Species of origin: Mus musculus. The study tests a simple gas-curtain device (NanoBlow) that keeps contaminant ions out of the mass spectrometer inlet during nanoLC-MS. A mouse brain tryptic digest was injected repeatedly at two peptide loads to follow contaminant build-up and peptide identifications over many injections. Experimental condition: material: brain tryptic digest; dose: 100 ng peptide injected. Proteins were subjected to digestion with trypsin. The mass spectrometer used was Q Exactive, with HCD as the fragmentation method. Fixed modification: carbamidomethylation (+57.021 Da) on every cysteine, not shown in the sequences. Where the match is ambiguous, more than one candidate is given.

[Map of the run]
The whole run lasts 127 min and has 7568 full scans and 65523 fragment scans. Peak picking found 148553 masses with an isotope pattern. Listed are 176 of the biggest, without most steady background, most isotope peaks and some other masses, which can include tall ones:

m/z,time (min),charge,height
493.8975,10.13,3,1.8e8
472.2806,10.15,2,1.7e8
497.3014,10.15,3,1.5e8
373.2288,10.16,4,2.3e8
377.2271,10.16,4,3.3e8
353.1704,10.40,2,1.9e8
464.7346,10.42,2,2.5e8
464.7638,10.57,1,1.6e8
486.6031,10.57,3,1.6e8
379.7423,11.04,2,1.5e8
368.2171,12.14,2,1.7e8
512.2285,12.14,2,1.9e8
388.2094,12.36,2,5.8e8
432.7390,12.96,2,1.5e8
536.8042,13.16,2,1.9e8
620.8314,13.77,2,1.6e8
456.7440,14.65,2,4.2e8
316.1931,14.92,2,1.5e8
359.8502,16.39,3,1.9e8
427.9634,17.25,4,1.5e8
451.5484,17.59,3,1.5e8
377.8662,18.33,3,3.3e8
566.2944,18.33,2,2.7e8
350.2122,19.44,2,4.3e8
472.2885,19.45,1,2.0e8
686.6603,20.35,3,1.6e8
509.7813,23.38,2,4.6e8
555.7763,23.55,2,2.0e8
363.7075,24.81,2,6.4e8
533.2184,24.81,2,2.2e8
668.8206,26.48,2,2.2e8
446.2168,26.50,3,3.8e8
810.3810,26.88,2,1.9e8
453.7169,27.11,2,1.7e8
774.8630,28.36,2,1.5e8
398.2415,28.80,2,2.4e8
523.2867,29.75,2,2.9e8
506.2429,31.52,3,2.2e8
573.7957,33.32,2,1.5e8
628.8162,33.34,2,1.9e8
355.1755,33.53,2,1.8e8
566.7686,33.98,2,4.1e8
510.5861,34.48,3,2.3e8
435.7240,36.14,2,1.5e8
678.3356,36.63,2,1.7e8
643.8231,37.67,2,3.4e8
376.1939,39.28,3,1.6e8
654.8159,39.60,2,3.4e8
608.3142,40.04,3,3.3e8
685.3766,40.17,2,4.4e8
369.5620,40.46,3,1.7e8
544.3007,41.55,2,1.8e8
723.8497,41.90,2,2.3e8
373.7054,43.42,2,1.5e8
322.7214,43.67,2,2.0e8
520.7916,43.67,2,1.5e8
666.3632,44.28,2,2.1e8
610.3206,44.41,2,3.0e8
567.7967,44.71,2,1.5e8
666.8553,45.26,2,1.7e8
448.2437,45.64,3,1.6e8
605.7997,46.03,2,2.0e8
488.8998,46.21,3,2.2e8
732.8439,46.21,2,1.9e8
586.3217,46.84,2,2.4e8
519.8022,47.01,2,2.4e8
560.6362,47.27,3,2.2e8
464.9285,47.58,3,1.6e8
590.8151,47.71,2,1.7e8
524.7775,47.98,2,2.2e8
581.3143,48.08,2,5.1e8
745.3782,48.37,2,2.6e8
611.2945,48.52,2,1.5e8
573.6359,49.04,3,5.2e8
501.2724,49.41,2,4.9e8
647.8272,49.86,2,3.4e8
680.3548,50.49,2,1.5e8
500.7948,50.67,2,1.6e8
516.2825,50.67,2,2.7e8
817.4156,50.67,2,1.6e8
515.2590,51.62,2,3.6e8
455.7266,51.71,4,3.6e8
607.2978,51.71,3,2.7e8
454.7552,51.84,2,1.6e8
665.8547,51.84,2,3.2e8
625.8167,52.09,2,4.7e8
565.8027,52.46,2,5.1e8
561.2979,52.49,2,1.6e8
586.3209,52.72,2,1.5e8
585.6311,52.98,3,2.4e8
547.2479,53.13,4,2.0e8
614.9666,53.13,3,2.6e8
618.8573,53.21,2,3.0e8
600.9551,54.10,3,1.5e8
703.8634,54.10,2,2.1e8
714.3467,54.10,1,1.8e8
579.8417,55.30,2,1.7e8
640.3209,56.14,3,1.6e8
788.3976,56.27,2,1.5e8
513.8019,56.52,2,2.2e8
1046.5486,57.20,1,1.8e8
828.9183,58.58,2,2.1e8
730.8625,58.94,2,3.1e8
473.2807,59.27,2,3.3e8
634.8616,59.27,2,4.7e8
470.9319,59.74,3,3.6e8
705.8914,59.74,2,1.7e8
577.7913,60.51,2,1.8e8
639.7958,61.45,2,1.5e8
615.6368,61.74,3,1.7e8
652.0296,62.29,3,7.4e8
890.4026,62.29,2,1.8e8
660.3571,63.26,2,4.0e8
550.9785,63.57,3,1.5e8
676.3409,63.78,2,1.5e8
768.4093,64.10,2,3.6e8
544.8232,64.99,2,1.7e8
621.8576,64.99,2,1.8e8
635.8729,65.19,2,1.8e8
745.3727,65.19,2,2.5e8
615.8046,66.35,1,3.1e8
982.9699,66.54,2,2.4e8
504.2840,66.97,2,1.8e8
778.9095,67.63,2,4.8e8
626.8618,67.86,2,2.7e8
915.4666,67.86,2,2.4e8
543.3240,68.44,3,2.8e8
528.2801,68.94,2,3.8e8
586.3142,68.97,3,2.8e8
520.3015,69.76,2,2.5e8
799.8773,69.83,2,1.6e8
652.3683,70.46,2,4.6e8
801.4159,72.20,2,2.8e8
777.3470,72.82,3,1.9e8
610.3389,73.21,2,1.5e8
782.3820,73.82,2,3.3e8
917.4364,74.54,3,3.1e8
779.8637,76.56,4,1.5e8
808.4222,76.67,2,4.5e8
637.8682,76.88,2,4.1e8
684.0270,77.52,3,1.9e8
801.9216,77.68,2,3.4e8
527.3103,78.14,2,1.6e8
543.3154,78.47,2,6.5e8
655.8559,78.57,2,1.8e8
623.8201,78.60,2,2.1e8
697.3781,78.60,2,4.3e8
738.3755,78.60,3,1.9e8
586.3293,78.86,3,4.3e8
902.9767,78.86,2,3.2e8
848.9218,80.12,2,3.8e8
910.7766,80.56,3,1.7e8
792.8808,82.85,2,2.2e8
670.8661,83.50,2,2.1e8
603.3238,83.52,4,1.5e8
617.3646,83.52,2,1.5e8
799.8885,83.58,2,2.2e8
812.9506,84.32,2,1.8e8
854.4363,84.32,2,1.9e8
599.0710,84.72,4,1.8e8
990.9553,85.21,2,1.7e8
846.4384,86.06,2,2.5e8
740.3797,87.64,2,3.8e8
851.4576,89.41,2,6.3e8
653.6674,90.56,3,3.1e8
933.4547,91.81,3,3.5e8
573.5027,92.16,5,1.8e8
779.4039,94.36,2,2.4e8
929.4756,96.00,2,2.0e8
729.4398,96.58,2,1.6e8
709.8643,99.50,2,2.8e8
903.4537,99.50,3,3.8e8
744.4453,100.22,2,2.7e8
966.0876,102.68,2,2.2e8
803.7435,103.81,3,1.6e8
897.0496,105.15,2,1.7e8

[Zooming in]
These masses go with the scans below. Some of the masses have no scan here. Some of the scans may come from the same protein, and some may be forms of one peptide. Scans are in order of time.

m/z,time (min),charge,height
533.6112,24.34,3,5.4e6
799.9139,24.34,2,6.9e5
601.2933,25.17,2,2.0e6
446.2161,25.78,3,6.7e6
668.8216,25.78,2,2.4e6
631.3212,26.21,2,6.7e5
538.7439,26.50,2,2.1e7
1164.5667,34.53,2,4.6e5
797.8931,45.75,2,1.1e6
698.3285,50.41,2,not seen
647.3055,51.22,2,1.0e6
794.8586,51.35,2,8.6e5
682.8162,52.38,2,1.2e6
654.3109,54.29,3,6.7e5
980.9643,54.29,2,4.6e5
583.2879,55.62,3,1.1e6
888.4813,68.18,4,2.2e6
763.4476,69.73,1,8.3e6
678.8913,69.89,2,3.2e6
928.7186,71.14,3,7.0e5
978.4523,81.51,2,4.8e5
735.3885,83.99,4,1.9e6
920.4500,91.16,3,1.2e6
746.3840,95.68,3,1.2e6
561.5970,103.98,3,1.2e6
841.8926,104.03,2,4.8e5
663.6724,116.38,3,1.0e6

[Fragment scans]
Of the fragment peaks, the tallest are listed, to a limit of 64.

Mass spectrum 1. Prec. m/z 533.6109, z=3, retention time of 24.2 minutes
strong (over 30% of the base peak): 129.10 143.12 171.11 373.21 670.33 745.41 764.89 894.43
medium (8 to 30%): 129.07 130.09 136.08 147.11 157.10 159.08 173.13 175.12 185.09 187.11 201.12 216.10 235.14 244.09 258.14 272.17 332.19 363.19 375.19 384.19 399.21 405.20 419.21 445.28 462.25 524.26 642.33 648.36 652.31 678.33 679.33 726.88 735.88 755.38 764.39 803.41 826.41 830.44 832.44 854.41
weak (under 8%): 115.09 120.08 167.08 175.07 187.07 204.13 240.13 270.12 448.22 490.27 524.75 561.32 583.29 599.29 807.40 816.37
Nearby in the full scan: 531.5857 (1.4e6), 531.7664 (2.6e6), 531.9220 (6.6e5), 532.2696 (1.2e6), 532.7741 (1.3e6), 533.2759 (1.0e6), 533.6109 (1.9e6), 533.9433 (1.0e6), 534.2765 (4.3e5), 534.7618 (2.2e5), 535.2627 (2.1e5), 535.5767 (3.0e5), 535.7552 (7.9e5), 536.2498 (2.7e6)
Labelled peaks: y(1) 147.11, y(3) 363.19, y(4) 462.25, y(5) 561.32, y(6) 648.36, y(7) 745.41, y(7)²⁺ 373.21, y(8) 832.44, y(15)²⁺ 735.88, y(16)²⁺ 764.39, b(2) 129.07, b(5) 399.21, b(7) 583.29, b(8) 670.33, b(9)²⁺ 384.19, b(10) 854.41, y(1)-H2O 129.10, y(1)-NH3 130.09, y(2)-H2O 258.14, y(15)-H2O²⁺ 726.88, y(16)-H2O²⁺ 755.38, b(8)-H2O 652.31, b(9)-H2O²⁺ 375.19, a(8) 642.33, a(10) 826.41, internal PS-CO 157.10, internal PS-H2O 167.08, internal SS 175.07, internal PS 185.09, internal SV 187.11, y(16)²⁺ isotope 764.89
Suggested sequence: AGGGRPSSPSPSVVSEK
Reliability: firm

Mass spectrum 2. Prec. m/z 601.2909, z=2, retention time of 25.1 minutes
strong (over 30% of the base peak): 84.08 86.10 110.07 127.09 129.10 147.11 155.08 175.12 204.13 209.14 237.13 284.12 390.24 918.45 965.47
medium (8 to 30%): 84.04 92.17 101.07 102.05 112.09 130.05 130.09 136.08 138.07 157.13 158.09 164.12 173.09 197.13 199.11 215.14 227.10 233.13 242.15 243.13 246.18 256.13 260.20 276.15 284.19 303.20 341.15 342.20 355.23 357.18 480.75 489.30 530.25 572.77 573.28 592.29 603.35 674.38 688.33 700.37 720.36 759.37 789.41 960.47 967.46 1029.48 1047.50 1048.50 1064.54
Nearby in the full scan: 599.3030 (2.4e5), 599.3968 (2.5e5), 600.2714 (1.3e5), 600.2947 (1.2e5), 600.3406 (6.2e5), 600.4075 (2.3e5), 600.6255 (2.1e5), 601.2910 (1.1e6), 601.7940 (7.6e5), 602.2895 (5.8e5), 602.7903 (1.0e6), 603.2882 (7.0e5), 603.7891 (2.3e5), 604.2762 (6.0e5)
Labelled peaks: y(1) 147.11, y(2) 204.13, y(3) 303.20, y(4) 390.24, y(5) 489.30, y(6) 603.35, y(7) 674.38, y(8) 789.41, y(9) 918.45, y(10) 1047.50, y(11)²⁺ 572.77, b(2) 155.08, b(3) 284.12, y(1)-H2O 129.10, y(1)-NH3 130.09, y(10)-H2O 1029.48, a(2) 127.09, a(3) 256.13, imm. E-H2O 84.04, imm. K-NH3 84.08, imm. E 102.05, y(11)²⁺ isotope 573.28, y(10) isotope 1048.50
Suggested sequence: GPEEDANVSVGK
Reliability: firm

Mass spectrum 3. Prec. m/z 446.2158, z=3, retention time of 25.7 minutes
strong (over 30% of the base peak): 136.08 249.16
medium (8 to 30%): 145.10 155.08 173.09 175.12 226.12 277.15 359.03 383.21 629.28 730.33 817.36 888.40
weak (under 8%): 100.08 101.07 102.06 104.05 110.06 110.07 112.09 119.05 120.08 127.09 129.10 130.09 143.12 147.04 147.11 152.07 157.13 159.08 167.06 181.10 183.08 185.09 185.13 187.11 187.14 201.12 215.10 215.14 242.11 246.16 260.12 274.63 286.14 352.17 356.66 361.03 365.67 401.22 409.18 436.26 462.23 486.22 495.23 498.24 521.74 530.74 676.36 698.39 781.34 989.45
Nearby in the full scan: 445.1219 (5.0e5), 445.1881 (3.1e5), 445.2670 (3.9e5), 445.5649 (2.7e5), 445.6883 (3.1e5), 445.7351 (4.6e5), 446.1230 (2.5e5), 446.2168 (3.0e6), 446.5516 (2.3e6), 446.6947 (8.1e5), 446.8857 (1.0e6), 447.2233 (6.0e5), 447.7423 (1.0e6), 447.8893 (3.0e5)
Labelled peaks: y(1) 175.12, y(2) 246.16, y(3) 383.21, y(4) 498.24, y(5) 629.28, y(6) 730.33, y(6)²⁺ 365.67, y(7) 817.36, y(7)²⁺ 409.18, y(8) 888.40, y(9) 989.45, y(9)²⁺ 495.23, y(10)²⁺ 530.74, b(2) 277.15, y(6)-H2O²⁺ 356.66, y(9)-H2O²⁺ 486.22, y(10)-H2O²⁺ 521.74, a(2) 249.16, internal AT-CO 145.10, internal AT-H2O 155.08, internal LA-CO 157.13, internal AS 159.08, internal AT 173.09, internal LA 185.13, internal TAS-H2O 242.11, internal TAS 260.12, imm. M 104.05, imm. H 110.07, imm. R-NH3 112.09, imm. Y 136.08
Suggested sequence: YLATASTMDHAR
Reliability: firm

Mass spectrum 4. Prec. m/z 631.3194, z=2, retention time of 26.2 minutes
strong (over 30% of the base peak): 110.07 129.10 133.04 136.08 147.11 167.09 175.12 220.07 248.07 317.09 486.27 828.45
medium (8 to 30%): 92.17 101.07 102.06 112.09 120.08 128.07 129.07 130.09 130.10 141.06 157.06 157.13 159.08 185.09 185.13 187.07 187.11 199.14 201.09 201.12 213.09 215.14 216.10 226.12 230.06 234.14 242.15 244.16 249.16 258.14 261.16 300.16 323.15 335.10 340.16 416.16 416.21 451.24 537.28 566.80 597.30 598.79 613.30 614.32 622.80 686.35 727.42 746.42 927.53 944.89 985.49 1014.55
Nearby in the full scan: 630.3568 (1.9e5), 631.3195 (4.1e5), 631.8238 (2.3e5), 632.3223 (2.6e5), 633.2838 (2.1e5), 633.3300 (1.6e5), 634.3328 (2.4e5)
Labelled peaks: y(1) 147.11, y(2) 261.16, y(5) 486.27, y(6) 614.32, y(7) 727.42, y(8) 828.45, y(9) 927.53, y(10) 1014.55, b(2) 248.07, b(3) 335.10, y(1)-H2O 129.10, y(1)-NH3 130.09, y(6)-NH3 597.30, b(2)-H2O 230.06, b(3)-H2O 317.09, b(4)-H2O 416.16, a(1) 133.04, a(2) 220.07, precursor-NH3²⁺ 622.80, internal PGA 226.12, internal PGAN 340.16, imm. Q 101.07
Suggested sequence: CSSVTLQPGANK
Reliability: firm

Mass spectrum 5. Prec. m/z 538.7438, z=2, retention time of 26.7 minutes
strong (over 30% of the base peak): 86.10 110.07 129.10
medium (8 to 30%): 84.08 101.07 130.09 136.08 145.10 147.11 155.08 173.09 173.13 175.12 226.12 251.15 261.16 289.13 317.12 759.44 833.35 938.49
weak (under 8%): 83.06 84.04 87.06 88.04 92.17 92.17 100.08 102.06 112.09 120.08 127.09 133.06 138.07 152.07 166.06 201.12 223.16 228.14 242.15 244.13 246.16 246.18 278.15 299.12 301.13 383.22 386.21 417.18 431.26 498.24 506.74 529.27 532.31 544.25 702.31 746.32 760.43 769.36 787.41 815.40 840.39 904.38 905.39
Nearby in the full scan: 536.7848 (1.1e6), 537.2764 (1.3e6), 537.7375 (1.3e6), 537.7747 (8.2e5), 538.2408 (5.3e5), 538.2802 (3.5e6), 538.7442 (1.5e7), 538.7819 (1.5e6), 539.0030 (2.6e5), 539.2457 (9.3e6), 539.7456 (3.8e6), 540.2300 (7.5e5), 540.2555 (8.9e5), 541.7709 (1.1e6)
Compared with scan 3, this peptide measures about 260.15 Da lighter. The peaks in common include scan 3's y(1), y(2), y(3) and y(4).
Labelled peaks: y(1) 175.12, y(2) 246.16, y(3) 383.22, y(4) 498.24, y(6) 746.32, y(7) 833.35, y(7)²⁺ 417.18, y(8) 904.38, b(2) 173.09, b(3) 244.13, y(7)-CH4SO 769.36, y(8)-CH4SO 840.39, b(2)-H2O 155.08, b(3)-H2O 226.12, a(2) 145.10, precursor-CH4SO²⁺ 506.74, imm. D 88.04, imm. H 110.07, imm. R-NH3 112.09
Suggested sequence: ATASTM(ox)DHAR
Reliability: firm

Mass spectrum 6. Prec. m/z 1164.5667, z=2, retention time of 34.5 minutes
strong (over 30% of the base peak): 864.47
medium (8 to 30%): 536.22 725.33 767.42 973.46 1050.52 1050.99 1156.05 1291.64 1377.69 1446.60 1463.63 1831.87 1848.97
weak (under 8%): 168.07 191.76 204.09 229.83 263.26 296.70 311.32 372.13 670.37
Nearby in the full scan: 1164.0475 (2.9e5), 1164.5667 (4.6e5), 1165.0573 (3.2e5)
Labelled peaks: none
Suggested sequence: unassigned

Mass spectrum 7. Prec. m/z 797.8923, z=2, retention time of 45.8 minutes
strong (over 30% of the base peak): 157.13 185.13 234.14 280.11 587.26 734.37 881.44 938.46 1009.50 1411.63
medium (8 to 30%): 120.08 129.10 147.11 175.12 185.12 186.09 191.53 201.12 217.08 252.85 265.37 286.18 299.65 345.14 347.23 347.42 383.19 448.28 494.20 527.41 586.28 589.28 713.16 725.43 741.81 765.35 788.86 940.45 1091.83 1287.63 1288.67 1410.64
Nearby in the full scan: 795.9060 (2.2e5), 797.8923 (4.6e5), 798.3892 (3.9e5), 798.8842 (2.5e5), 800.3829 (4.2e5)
Labelled peaks: y(1) 147.11, y(2) 234.14, y(3) 347.23, y(4) 448.28, y(7) 734.37, y(8) 881.44, y(9) 938.46, y(10) 1009.50, y(14) 1410.64, b(2) 185.13, b(3) 286.18, b(6) 586.28, y(1)-H2O 129.10, y(12)-NH3²⁺ 589.28, b(4)-H2O 383.19, a(2) 157.13, internal GQ 186.09, internal LS 201.12, internal TD 217.08, imm. F 120.08, y(14) isotope 1411.63
Suggested sequence: AITDGQAGFGNDTLSK
Reliability: firm

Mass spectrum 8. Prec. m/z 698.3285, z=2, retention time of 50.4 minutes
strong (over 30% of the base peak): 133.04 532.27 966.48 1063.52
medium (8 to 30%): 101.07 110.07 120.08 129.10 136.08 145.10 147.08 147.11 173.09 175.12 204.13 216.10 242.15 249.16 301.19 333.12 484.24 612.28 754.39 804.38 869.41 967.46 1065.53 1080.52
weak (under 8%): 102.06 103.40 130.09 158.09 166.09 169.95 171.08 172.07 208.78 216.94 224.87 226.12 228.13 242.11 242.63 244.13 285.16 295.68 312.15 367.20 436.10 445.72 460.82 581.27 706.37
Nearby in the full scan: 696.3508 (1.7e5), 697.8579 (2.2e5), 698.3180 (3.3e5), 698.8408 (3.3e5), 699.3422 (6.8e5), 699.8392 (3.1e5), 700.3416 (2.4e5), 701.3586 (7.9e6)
Labelled peaks: y(1) 175.12, y(6) 754.39, y(7) 869.41, y(8) 966.48, y(9) 1063.52, y(9)²⁺ 532.27, y(10)²⁺ 612.28, b(2) 173.09, b(3) 333.12, y(1)-NH3 158.09, a(2) 145.10, imm. C(cam) 133.04, imm. Y 136.08
Suggested sequence: TACPPDYTLAMR
Reliability: firm

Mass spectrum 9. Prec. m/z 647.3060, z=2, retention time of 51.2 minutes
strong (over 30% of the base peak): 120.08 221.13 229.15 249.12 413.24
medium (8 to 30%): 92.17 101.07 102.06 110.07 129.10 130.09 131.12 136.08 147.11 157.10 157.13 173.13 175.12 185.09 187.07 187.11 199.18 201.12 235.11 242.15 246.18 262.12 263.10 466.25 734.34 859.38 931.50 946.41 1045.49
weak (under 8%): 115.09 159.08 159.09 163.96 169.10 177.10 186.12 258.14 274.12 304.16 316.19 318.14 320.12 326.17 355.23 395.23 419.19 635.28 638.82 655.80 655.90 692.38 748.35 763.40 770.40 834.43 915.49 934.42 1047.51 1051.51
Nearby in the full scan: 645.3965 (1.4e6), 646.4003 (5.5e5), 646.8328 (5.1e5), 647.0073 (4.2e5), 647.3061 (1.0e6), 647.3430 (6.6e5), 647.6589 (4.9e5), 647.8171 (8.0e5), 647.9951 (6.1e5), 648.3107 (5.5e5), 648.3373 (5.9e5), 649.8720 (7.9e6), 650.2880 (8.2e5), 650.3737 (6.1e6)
Labelled peaks: y(1) 147.11, y(7) 859.38, y(8) 946.41, y(9) 1045.49, b(2) 249.12, y(1)-H2O 129.10, y(1)-NH3 130.09, a(2) 221.13, imm. E 102.06, imm. F 120.08, imm. Y 136.08
Suggested sequence: TFVSGSEEYFK
Reliability: good

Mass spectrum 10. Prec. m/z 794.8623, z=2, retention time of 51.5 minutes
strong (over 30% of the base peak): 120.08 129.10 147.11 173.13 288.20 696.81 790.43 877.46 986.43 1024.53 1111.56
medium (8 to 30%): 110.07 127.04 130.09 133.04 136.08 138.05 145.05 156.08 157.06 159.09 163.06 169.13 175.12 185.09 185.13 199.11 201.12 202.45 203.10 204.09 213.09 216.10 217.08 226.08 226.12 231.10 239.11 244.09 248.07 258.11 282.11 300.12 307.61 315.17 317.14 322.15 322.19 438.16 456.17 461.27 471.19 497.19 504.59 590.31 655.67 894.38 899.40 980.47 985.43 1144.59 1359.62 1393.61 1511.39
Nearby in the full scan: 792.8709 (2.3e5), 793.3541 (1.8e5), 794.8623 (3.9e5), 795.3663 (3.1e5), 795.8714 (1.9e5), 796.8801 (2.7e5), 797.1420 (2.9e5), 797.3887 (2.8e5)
Labelled peaks: y(1) 147.11, y(4) 461.27, y(5) 590.31, y(7) 790.43, y(8) 877.46, y(9) 1024.53, y(10) 1111.56, b(2) 231.10, y(1)-H2O 129.10, y(1)-NH3 130.09, b(2)-H2O 213.09, b(3)-H2O 300.12, a(2) 203.10, internal NTV 315.17, imm. F 120.08, imm. C(cam) 133.04
Suggested sequence: ETSCSFSSLENTVK
Reliability: firm

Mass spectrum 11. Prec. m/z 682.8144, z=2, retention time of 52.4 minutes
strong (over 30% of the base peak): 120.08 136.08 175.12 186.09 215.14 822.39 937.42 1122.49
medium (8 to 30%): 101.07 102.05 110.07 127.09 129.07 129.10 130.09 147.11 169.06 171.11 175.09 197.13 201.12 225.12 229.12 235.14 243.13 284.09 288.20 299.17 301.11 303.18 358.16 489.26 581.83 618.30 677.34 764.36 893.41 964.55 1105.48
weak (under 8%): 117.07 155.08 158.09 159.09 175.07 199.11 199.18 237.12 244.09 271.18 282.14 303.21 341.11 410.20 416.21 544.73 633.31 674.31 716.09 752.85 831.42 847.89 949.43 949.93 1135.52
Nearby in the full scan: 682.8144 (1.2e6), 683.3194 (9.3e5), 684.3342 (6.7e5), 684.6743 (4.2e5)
Labelled peaks: y(1) 175.12, y(2) 303.18, y(3) 489.26, y(4) 618.30, y(6) 822.39, y(7) 937.42, y(9) 1122.49, b(2) 243.13, y(1)-NH3 158.09, y(9)-NH3 1105.48, b(2)-H2O 225.12, b(3)-H2O 282.14, b(4)-H2O 410.20, a(1) 102.05, a(2) 215.14, precursor-NH3²⁺ 674.31, internal IG 171.11, internal GQ 186.09, internal QD 244.09, internal IGQ 299.17, internal GQD 301.11, imm. Q 101.07, imm. F 120.08, imm. W 159.09
Suggested sequence: EIGQDGFEWQR
Reliability: firm

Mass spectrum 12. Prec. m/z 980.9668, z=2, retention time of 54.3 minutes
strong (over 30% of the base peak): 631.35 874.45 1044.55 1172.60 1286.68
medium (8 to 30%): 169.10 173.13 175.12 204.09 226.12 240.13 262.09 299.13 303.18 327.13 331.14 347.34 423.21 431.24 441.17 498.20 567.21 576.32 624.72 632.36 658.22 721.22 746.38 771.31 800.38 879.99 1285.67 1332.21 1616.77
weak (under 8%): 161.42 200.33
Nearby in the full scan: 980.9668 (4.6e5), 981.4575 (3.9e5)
Labelled peaks: y(1) 175.12, y(2) 303.18, y(3) 431.24, y(5) 631.35, y(6) 746.38, y(7) 874.45, y(9) 1044.55, y(10) 1172.60, y(11) 1285.67, y(15) 1616.77, y(15)-NH3²⁺ 800.38, b(4)-H2O 327.13, b(6)-H2O 441.17, b(7)-H2O 498.20, b(8)-H2O 658.22, b(9)-H2O 771.31, y(11) isotope 1286.68
Suggested sequence: ESGAGGGCLQGLQDSLQQR
Reliability: firm

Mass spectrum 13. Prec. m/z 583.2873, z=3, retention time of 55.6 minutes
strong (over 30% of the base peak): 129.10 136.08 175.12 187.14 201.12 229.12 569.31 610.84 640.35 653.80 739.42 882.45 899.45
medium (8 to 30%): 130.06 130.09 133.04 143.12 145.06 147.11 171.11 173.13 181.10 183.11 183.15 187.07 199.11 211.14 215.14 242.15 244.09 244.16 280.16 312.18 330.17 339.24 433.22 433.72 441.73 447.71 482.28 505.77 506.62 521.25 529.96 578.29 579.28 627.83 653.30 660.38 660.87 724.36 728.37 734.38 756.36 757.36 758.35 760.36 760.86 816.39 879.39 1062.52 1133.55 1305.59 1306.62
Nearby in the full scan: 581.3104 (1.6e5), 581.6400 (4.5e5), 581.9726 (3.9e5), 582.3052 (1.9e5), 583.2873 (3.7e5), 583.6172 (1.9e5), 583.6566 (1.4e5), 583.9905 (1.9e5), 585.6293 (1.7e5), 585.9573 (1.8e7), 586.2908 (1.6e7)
Labelled peaks: y(1) 175.12, y(2) 312.18, y(4) 482.28, y(5) 569.31, y(6) 640.35, y(7) 739.42, y(8) 899.45, y(9) 1062.52, y(10) 1133.55, y(12) 1305.59, y(12)²⁺ 653.30, y(14)²⁺ 760.36, b(2) 229.12, b(3) 330.17, y(15)-NH3²⁺ 816.39, a(2) 201.12, internal GDA 244.09, imm. C(cam) 133.04, imm. Y 136.08, y(12)²⁺ isotope 653.80, y(14)²⁺ isotope 760.86
Suggested sequence: VETIGDAYCVASGLHR
Reliability: firm

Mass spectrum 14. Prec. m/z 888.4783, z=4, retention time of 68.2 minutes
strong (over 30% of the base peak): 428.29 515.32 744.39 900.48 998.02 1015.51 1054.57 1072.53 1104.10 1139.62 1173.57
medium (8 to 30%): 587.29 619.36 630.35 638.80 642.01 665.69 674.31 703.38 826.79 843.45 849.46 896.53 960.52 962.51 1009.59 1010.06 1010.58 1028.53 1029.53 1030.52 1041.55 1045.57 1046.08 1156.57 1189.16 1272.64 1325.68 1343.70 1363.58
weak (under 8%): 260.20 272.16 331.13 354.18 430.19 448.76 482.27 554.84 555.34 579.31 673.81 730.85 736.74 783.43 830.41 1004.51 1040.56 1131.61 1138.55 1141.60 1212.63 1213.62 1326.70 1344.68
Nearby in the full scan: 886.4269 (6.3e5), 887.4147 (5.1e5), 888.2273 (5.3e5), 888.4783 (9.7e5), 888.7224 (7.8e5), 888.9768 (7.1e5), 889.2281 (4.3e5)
Labelled peaks: y(2) 260.20, y(4) 428.29, y(5) 515.32, y(6) 630.35, y(7) 744.39, y(8) 843.45, y(9) 900.48, y(10) 1015.51, y(11) 1072.53, y(12) 1173.57, y(12)²⁺ 587.29, y(13) 1272.64, y(14) 1343.70, b(7) 783.43, b(8) 896.53, b(8)²⁺ 448.76, b(9) 1009.59, b(10)²⁺ 554.84, b(11)²⁺ 619.36, b(17)²⁺ 962.51, b(17)³⁺ 642.01, b(18)²⁺ 998.02, b(18)³⁺ 665.69, b(19)²⁺ 1054.57, b(19)³⁺ 703.38, b(20)²⁺ 1104.10, b(21)²⁺ 1139.62, b(22)²⁺ 1189.16, b(23)³⁺ 826.79, b(30)³⁺ 1041.55, b(19)-H2O²⁺ 1045.57, internal AVT 272.16, internal TGDG 331.13, internal PQQ 354.18, internal PQQK 482.27, b(10)²⁺ isotope 555.34, b(19)-H2O²⁺ isotope 1046.08
Suggested sequence: TSPQQKLIIVEGCQRQGAIVAVTGDGVNDSPALK picked at isotope +1
Reliability: good

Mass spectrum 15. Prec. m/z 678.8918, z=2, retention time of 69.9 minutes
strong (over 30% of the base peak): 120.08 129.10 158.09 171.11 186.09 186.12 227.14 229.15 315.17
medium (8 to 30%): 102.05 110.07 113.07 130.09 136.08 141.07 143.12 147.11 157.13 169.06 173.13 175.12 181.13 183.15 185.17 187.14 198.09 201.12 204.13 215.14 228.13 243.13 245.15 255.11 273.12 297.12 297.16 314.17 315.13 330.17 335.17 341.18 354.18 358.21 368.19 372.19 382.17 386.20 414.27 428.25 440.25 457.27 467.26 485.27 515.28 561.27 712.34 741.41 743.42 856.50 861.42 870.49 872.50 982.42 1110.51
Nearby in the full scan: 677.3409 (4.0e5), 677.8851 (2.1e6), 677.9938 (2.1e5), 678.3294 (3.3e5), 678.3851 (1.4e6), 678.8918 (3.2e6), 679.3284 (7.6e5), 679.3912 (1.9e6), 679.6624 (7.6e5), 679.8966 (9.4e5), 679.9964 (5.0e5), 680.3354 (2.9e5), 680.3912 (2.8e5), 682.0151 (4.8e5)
Labelled peaks: none
Suggested sequence: unknown

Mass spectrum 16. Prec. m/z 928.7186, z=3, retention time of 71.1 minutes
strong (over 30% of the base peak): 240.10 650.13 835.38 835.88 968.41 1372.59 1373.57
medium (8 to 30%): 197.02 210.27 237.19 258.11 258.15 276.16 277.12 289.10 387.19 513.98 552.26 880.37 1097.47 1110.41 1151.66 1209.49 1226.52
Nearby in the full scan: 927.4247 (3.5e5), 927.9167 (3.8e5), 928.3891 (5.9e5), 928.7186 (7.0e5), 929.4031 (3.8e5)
Labelled peaks: y(2) 276.16, y(4) 552.26, y(7) 968.41, y(8) 1097.47, y(9) 1226.52, y(10) 1373.57, y(2)-H2O 258.15, y(3)-H2O 387.19, y(9)-NH3 1209.49
Suggested sequence: TTPQYM(ox)EGMEQVFEQ(deam)CQQFEEK
Reliability: tentative
Alternative assignments: TTPQYMEGM(ox)EQVFEQ(deam)CQQFEEK, speculative

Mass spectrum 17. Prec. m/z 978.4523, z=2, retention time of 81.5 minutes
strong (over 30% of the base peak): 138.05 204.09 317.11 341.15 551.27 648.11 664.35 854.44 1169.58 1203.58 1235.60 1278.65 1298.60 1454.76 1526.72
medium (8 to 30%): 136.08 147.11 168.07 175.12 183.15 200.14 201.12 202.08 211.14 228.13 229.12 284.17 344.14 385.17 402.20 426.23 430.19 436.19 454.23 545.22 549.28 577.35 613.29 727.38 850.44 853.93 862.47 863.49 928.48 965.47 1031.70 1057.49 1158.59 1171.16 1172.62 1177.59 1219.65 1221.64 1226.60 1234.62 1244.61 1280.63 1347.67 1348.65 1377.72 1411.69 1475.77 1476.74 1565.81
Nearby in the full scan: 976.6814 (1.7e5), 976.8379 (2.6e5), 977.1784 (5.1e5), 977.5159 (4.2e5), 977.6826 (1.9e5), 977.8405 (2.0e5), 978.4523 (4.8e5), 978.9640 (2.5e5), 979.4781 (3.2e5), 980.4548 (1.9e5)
Labelled peaks: y(1) 147.11, y(5) 551.27, y(6) 664.35, y(8) 850.44, y(9) 965.47, y(11) 1169.58, y(12) 1298.60, y(13) 1411.69, y(14) 1526.72, b(2) 202.08, b(3) 317.11, b(4) 430.19, b(5) 545.22, a(4) 402.20, internal DID 344.14
Suggested sequence: SNDIDLEGFDSVISSTEK
Reliability: firm

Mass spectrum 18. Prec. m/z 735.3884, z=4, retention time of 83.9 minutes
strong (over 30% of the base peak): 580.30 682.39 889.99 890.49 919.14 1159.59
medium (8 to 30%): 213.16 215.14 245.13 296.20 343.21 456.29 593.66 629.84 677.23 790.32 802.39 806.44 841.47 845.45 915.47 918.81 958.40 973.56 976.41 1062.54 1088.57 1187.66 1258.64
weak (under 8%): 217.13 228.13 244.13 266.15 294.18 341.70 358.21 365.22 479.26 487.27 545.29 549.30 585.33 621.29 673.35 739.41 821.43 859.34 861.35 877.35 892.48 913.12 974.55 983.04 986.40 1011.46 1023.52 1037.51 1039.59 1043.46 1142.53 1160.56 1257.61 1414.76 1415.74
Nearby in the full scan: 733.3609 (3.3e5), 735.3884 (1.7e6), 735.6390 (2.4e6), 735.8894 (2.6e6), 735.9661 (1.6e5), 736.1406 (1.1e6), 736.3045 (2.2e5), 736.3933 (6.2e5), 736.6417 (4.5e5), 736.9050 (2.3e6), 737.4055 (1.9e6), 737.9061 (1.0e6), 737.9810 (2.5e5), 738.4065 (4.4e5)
Labelled peaks: y(3) 343.21, y(4) 456.29, y(5) 585.33, y(6) 682.39, y(6)²⁺ 341.70, y(7) 845.45, y(8) 973.56, y(8)²⁺ 487.27, y(9) 1088.57, y(10) 1187.66, y(12) 1414.76, y(15)²⁺ 841.47, y(16)²⁺ 889.99, y(16)³⁺ 593.66, y(18)²⁺ 983.04, y(19)²⁺ 1039.59, y(24)³⁺ 918.81, b(7) 861.35, b(10) 1160.56, y(18)-NH3²⁺ 974.55, b(9)-H2O 1043.46, b(10)-H2O 1142.53, internal PPA 266.15, internal VPP 294.18, internal VPPA 365.22, internal PPAVN 479.26, y(16)²⁺ isotope 890.49, y(24)³⁺ isotope 919.14
Suggested sequence: ALSECYHLSVPPAVNLVDKYPELPAR
Reliability: firm

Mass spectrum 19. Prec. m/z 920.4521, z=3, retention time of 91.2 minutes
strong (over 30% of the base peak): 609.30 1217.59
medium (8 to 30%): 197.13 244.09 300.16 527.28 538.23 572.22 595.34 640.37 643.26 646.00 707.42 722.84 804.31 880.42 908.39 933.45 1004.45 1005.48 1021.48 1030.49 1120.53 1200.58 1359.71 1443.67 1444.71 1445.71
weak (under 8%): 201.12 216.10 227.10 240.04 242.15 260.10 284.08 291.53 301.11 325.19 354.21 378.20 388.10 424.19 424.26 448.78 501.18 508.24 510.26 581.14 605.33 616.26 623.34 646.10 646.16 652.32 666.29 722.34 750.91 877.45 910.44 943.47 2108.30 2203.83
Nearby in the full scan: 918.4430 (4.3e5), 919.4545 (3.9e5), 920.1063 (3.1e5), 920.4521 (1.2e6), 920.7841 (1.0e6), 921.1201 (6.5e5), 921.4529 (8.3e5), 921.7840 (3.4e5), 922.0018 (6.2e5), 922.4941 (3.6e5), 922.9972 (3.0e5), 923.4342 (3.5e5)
Labelled peaks: y(4) 378.20, y(5) 538.23, y(6) 666.29, y(8) 908.39, y(9) 1021.48, y(10) 1120.53, y(11) 1217.59, y(11)²⁺ 609.30, y(13) 1445.71, b(3) 300.16, b(5) 527.28, b(6) 640.37, b(9) 943.47, b(10) 1030.49, b(12) 1200.58, b(14) 1443.67, y(9)-NH3 1004.45, b(5)-NH3 510.26, b(6)-NH3 623.34, internal VP 197.13, internal SL 201.12, internal NE-CO 216.10, internal NE 244.09, internal PVLN 424.26
Suggested sequence: LGELNIGMDSLGNEVPVLNQQCSGSK
Reliability: firm

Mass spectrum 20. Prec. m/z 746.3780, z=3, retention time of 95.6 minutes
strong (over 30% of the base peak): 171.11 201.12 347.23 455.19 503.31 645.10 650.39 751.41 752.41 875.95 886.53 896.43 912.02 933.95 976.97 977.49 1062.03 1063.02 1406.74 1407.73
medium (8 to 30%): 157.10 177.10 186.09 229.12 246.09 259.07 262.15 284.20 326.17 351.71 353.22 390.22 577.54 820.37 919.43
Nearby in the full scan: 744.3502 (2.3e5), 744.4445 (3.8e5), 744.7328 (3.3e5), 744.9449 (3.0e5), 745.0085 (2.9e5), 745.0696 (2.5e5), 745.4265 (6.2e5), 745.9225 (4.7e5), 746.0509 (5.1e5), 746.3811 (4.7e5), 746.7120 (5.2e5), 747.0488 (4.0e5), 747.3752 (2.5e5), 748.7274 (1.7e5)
Labelled peaks: y(3) 347.23, y(5) 503.31, y(6) 650.39, y(12) 1406.74, y(15)²⁺ 875.95, y(17)²⁺ 976.97, y(19)²⁺ 1062.03, b(2) 171.11, b(3) 284.20, b(4)-H2O 353.22
Suggested sequence: LGLSDMNVYDHELVFGVSLK picked at isotope +1
Reliability: tentative
Alternative assignments: LGLSDMN(deam)VYDHELVFGVSLK, speculative

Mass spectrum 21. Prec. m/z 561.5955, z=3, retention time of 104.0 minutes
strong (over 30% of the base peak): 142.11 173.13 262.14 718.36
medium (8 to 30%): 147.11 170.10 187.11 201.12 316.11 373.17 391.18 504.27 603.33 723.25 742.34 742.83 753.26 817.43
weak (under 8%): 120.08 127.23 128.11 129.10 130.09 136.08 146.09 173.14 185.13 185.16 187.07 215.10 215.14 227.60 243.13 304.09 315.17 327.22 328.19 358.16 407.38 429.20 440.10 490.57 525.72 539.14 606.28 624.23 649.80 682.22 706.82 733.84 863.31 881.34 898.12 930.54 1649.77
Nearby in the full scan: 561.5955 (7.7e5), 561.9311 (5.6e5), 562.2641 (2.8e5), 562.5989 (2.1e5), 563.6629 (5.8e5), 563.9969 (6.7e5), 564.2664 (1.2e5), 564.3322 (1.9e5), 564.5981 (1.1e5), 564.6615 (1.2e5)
Labelled peaks: y(1) 147.11, y(2) 262.14, y(3) 391.18, y(4) 504.27, y(5) 603.33, y(6) 718.36, y(7) 817.43, b(2) 201.12, b(4) 440.10, b(6) 682.22, b(7) 753.26, y(1)-H2O 129.10, y(1)-NH3 130.09, y(3)-H2O 373.17, a(2) 173.13, internal LA 185.13, internal VD-CO 187.11, internal VD 215.10, internal EL-CO 215.14, internal EL 243.13, internal LVD 328.19, internal LED 358.16
Suggested sequence: SLADELALVDVLEDK, carrying an iron(III) ion in place of three protons (+52.911 Da) at an undetermined site
Reliability: good

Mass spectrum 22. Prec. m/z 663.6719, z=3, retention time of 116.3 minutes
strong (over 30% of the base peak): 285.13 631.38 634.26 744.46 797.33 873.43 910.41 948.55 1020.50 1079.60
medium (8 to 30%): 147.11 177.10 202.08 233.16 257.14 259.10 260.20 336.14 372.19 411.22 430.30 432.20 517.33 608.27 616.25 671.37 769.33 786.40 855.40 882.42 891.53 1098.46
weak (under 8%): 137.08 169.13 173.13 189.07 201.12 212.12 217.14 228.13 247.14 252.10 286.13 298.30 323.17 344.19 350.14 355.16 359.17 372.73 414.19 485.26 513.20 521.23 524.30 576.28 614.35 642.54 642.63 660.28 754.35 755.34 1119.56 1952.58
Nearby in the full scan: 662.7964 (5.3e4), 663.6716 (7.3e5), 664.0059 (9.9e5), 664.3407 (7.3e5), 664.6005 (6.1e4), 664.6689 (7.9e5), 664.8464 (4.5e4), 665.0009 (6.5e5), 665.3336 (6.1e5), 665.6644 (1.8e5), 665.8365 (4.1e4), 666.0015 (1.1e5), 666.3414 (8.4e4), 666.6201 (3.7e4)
Labelled peaks: y(1) 147.11, y(2) 260.20, y(4) 430.30, y(5) 517.33, y(6) 631.38, y(7) 744.46, y(7)²⁺ 372.73, y(8) 891.53, y(9) 948.55, y(10) 1079.60, b(2) 285.13, b(3) 432.20, b(5) 634.26, b(6) 797.33, b(7) 910.41, b(8)²⁺ 521.23, b(9) 1098.46, y(6)-NH3 614.35, b(3)-H2O 414.19, b(5)-H2O 616.25, a(2) 257.14, a(6) 769.33, a(7) 882.42, internal MG 189.07, internal NS 202.08, internal IN 228.13, internal NSG 259.10, internal MGF 336.14, internal FSD 350.14, internal INSG 372.19
Suggested sequence: HFFSDYLMGFINSGILK
Reliability: firm

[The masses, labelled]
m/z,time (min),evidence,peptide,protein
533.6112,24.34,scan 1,AGGGRPSSPSPSVVSEK,Cadps
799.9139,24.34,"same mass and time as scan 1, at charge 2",AGGGRPSSPSPSVVSEK,Cadps
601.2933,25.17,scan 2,GPEEDANVSVGK,Slc6a5
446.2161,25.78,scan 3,YLATASTMDHAR,Mbp (or a close relative)
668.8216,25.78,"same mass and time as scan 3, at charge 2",YLATASTMDHAR,Mbp (or a close relative)
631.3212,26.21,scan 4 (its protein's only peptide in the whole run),CSSVTLQPGANK,Trappc10 (rests on one peptide)
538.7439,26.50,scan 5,ATASTM(ox)DHAR,Mbp (or a close relative)
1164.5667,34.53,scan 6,unlabelled,-
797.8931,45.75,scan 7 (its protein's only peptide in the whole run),AITDGQAGFGNDTLSK,Ythdf3 (rests on one peptide)
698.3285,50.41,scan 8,TACPPDYTLAMR,Nlgn1
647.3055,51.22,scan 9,TFVSGSEEYFK,Slc6a5
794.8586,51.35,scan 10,ETSCSFSSLENTVK,Ipcef1
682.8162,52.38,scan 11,EIGQDGFEWQR,Map4
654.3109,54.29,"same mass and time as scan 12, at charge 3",ESGAGGGCLQGLQDSLQQR,Slc1a6
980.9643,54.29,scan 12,ESGAGGGCLQGLQDSLQQR,Slc1a6
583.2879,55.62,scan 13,VETIGDAYCVASGLHR,Gucy1a2
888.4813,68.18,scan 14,TSPQQKLIIVEGCQRQGAIVAVTGDGVNDSPALK picked at isotope +1,Atp1a3 (or a close relative)
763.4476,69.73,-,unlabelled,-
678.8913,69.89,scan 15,unlabelled,-
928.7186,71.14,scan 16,TTPQYM(ox)EGMEQVFEQ(deam)CQQFEEK (site uncertain),Pacsin1
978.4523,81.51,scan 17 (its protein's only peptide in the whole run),SNDIDLEGFDSVISSTEK,Sh3kbp1 (rests on one peptide)
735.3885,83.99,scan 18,ALSECYHLSVPPAVNLVDKYPELPAR,Map4
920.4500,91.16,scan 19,LGELNIGMDSLGNEVPVLNQQCSGSK,Wdr47
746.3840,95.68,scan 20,LGLSDMNVYDHELVFGVSLK picked at isotope +1 (uncertain),"Blmh, if the peptide is right"
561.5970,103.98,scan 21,SLADELALVDVLEDK + an iron(III) ion in place of three protons (+52.911 Da) (site open),Ldhb
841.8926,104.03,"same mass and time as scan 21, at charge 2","SLADELALVDVLEDK, carrying an iron(III) ion in place of three protons (+52.911 Da) at an undetermined site",Ldhb
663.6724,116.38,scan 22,HFFSDYLMGFINSGILK,Ly6h

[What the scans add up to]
- Scans 2 and 9: 2 peptides of Sodium- and chloride-dependent glycine transporter 2 (Slc6a5, Q761V0). These scans cover residues 129-140 and 368-378 of its 799 residues.
- Scans 3 and 5: 2 peptides of Isoform 4 of Myelin basic protein (Mbp, P04370-4). These scans cover residues 13-24 of its 195 residues. Each could also come from a close relative.
- Scans 11 and 18: 2 peptides of Microtubule-associated protein (Map4, E9PZ43). These scans cover residues 37-47 and 296-321 of its 933 residues.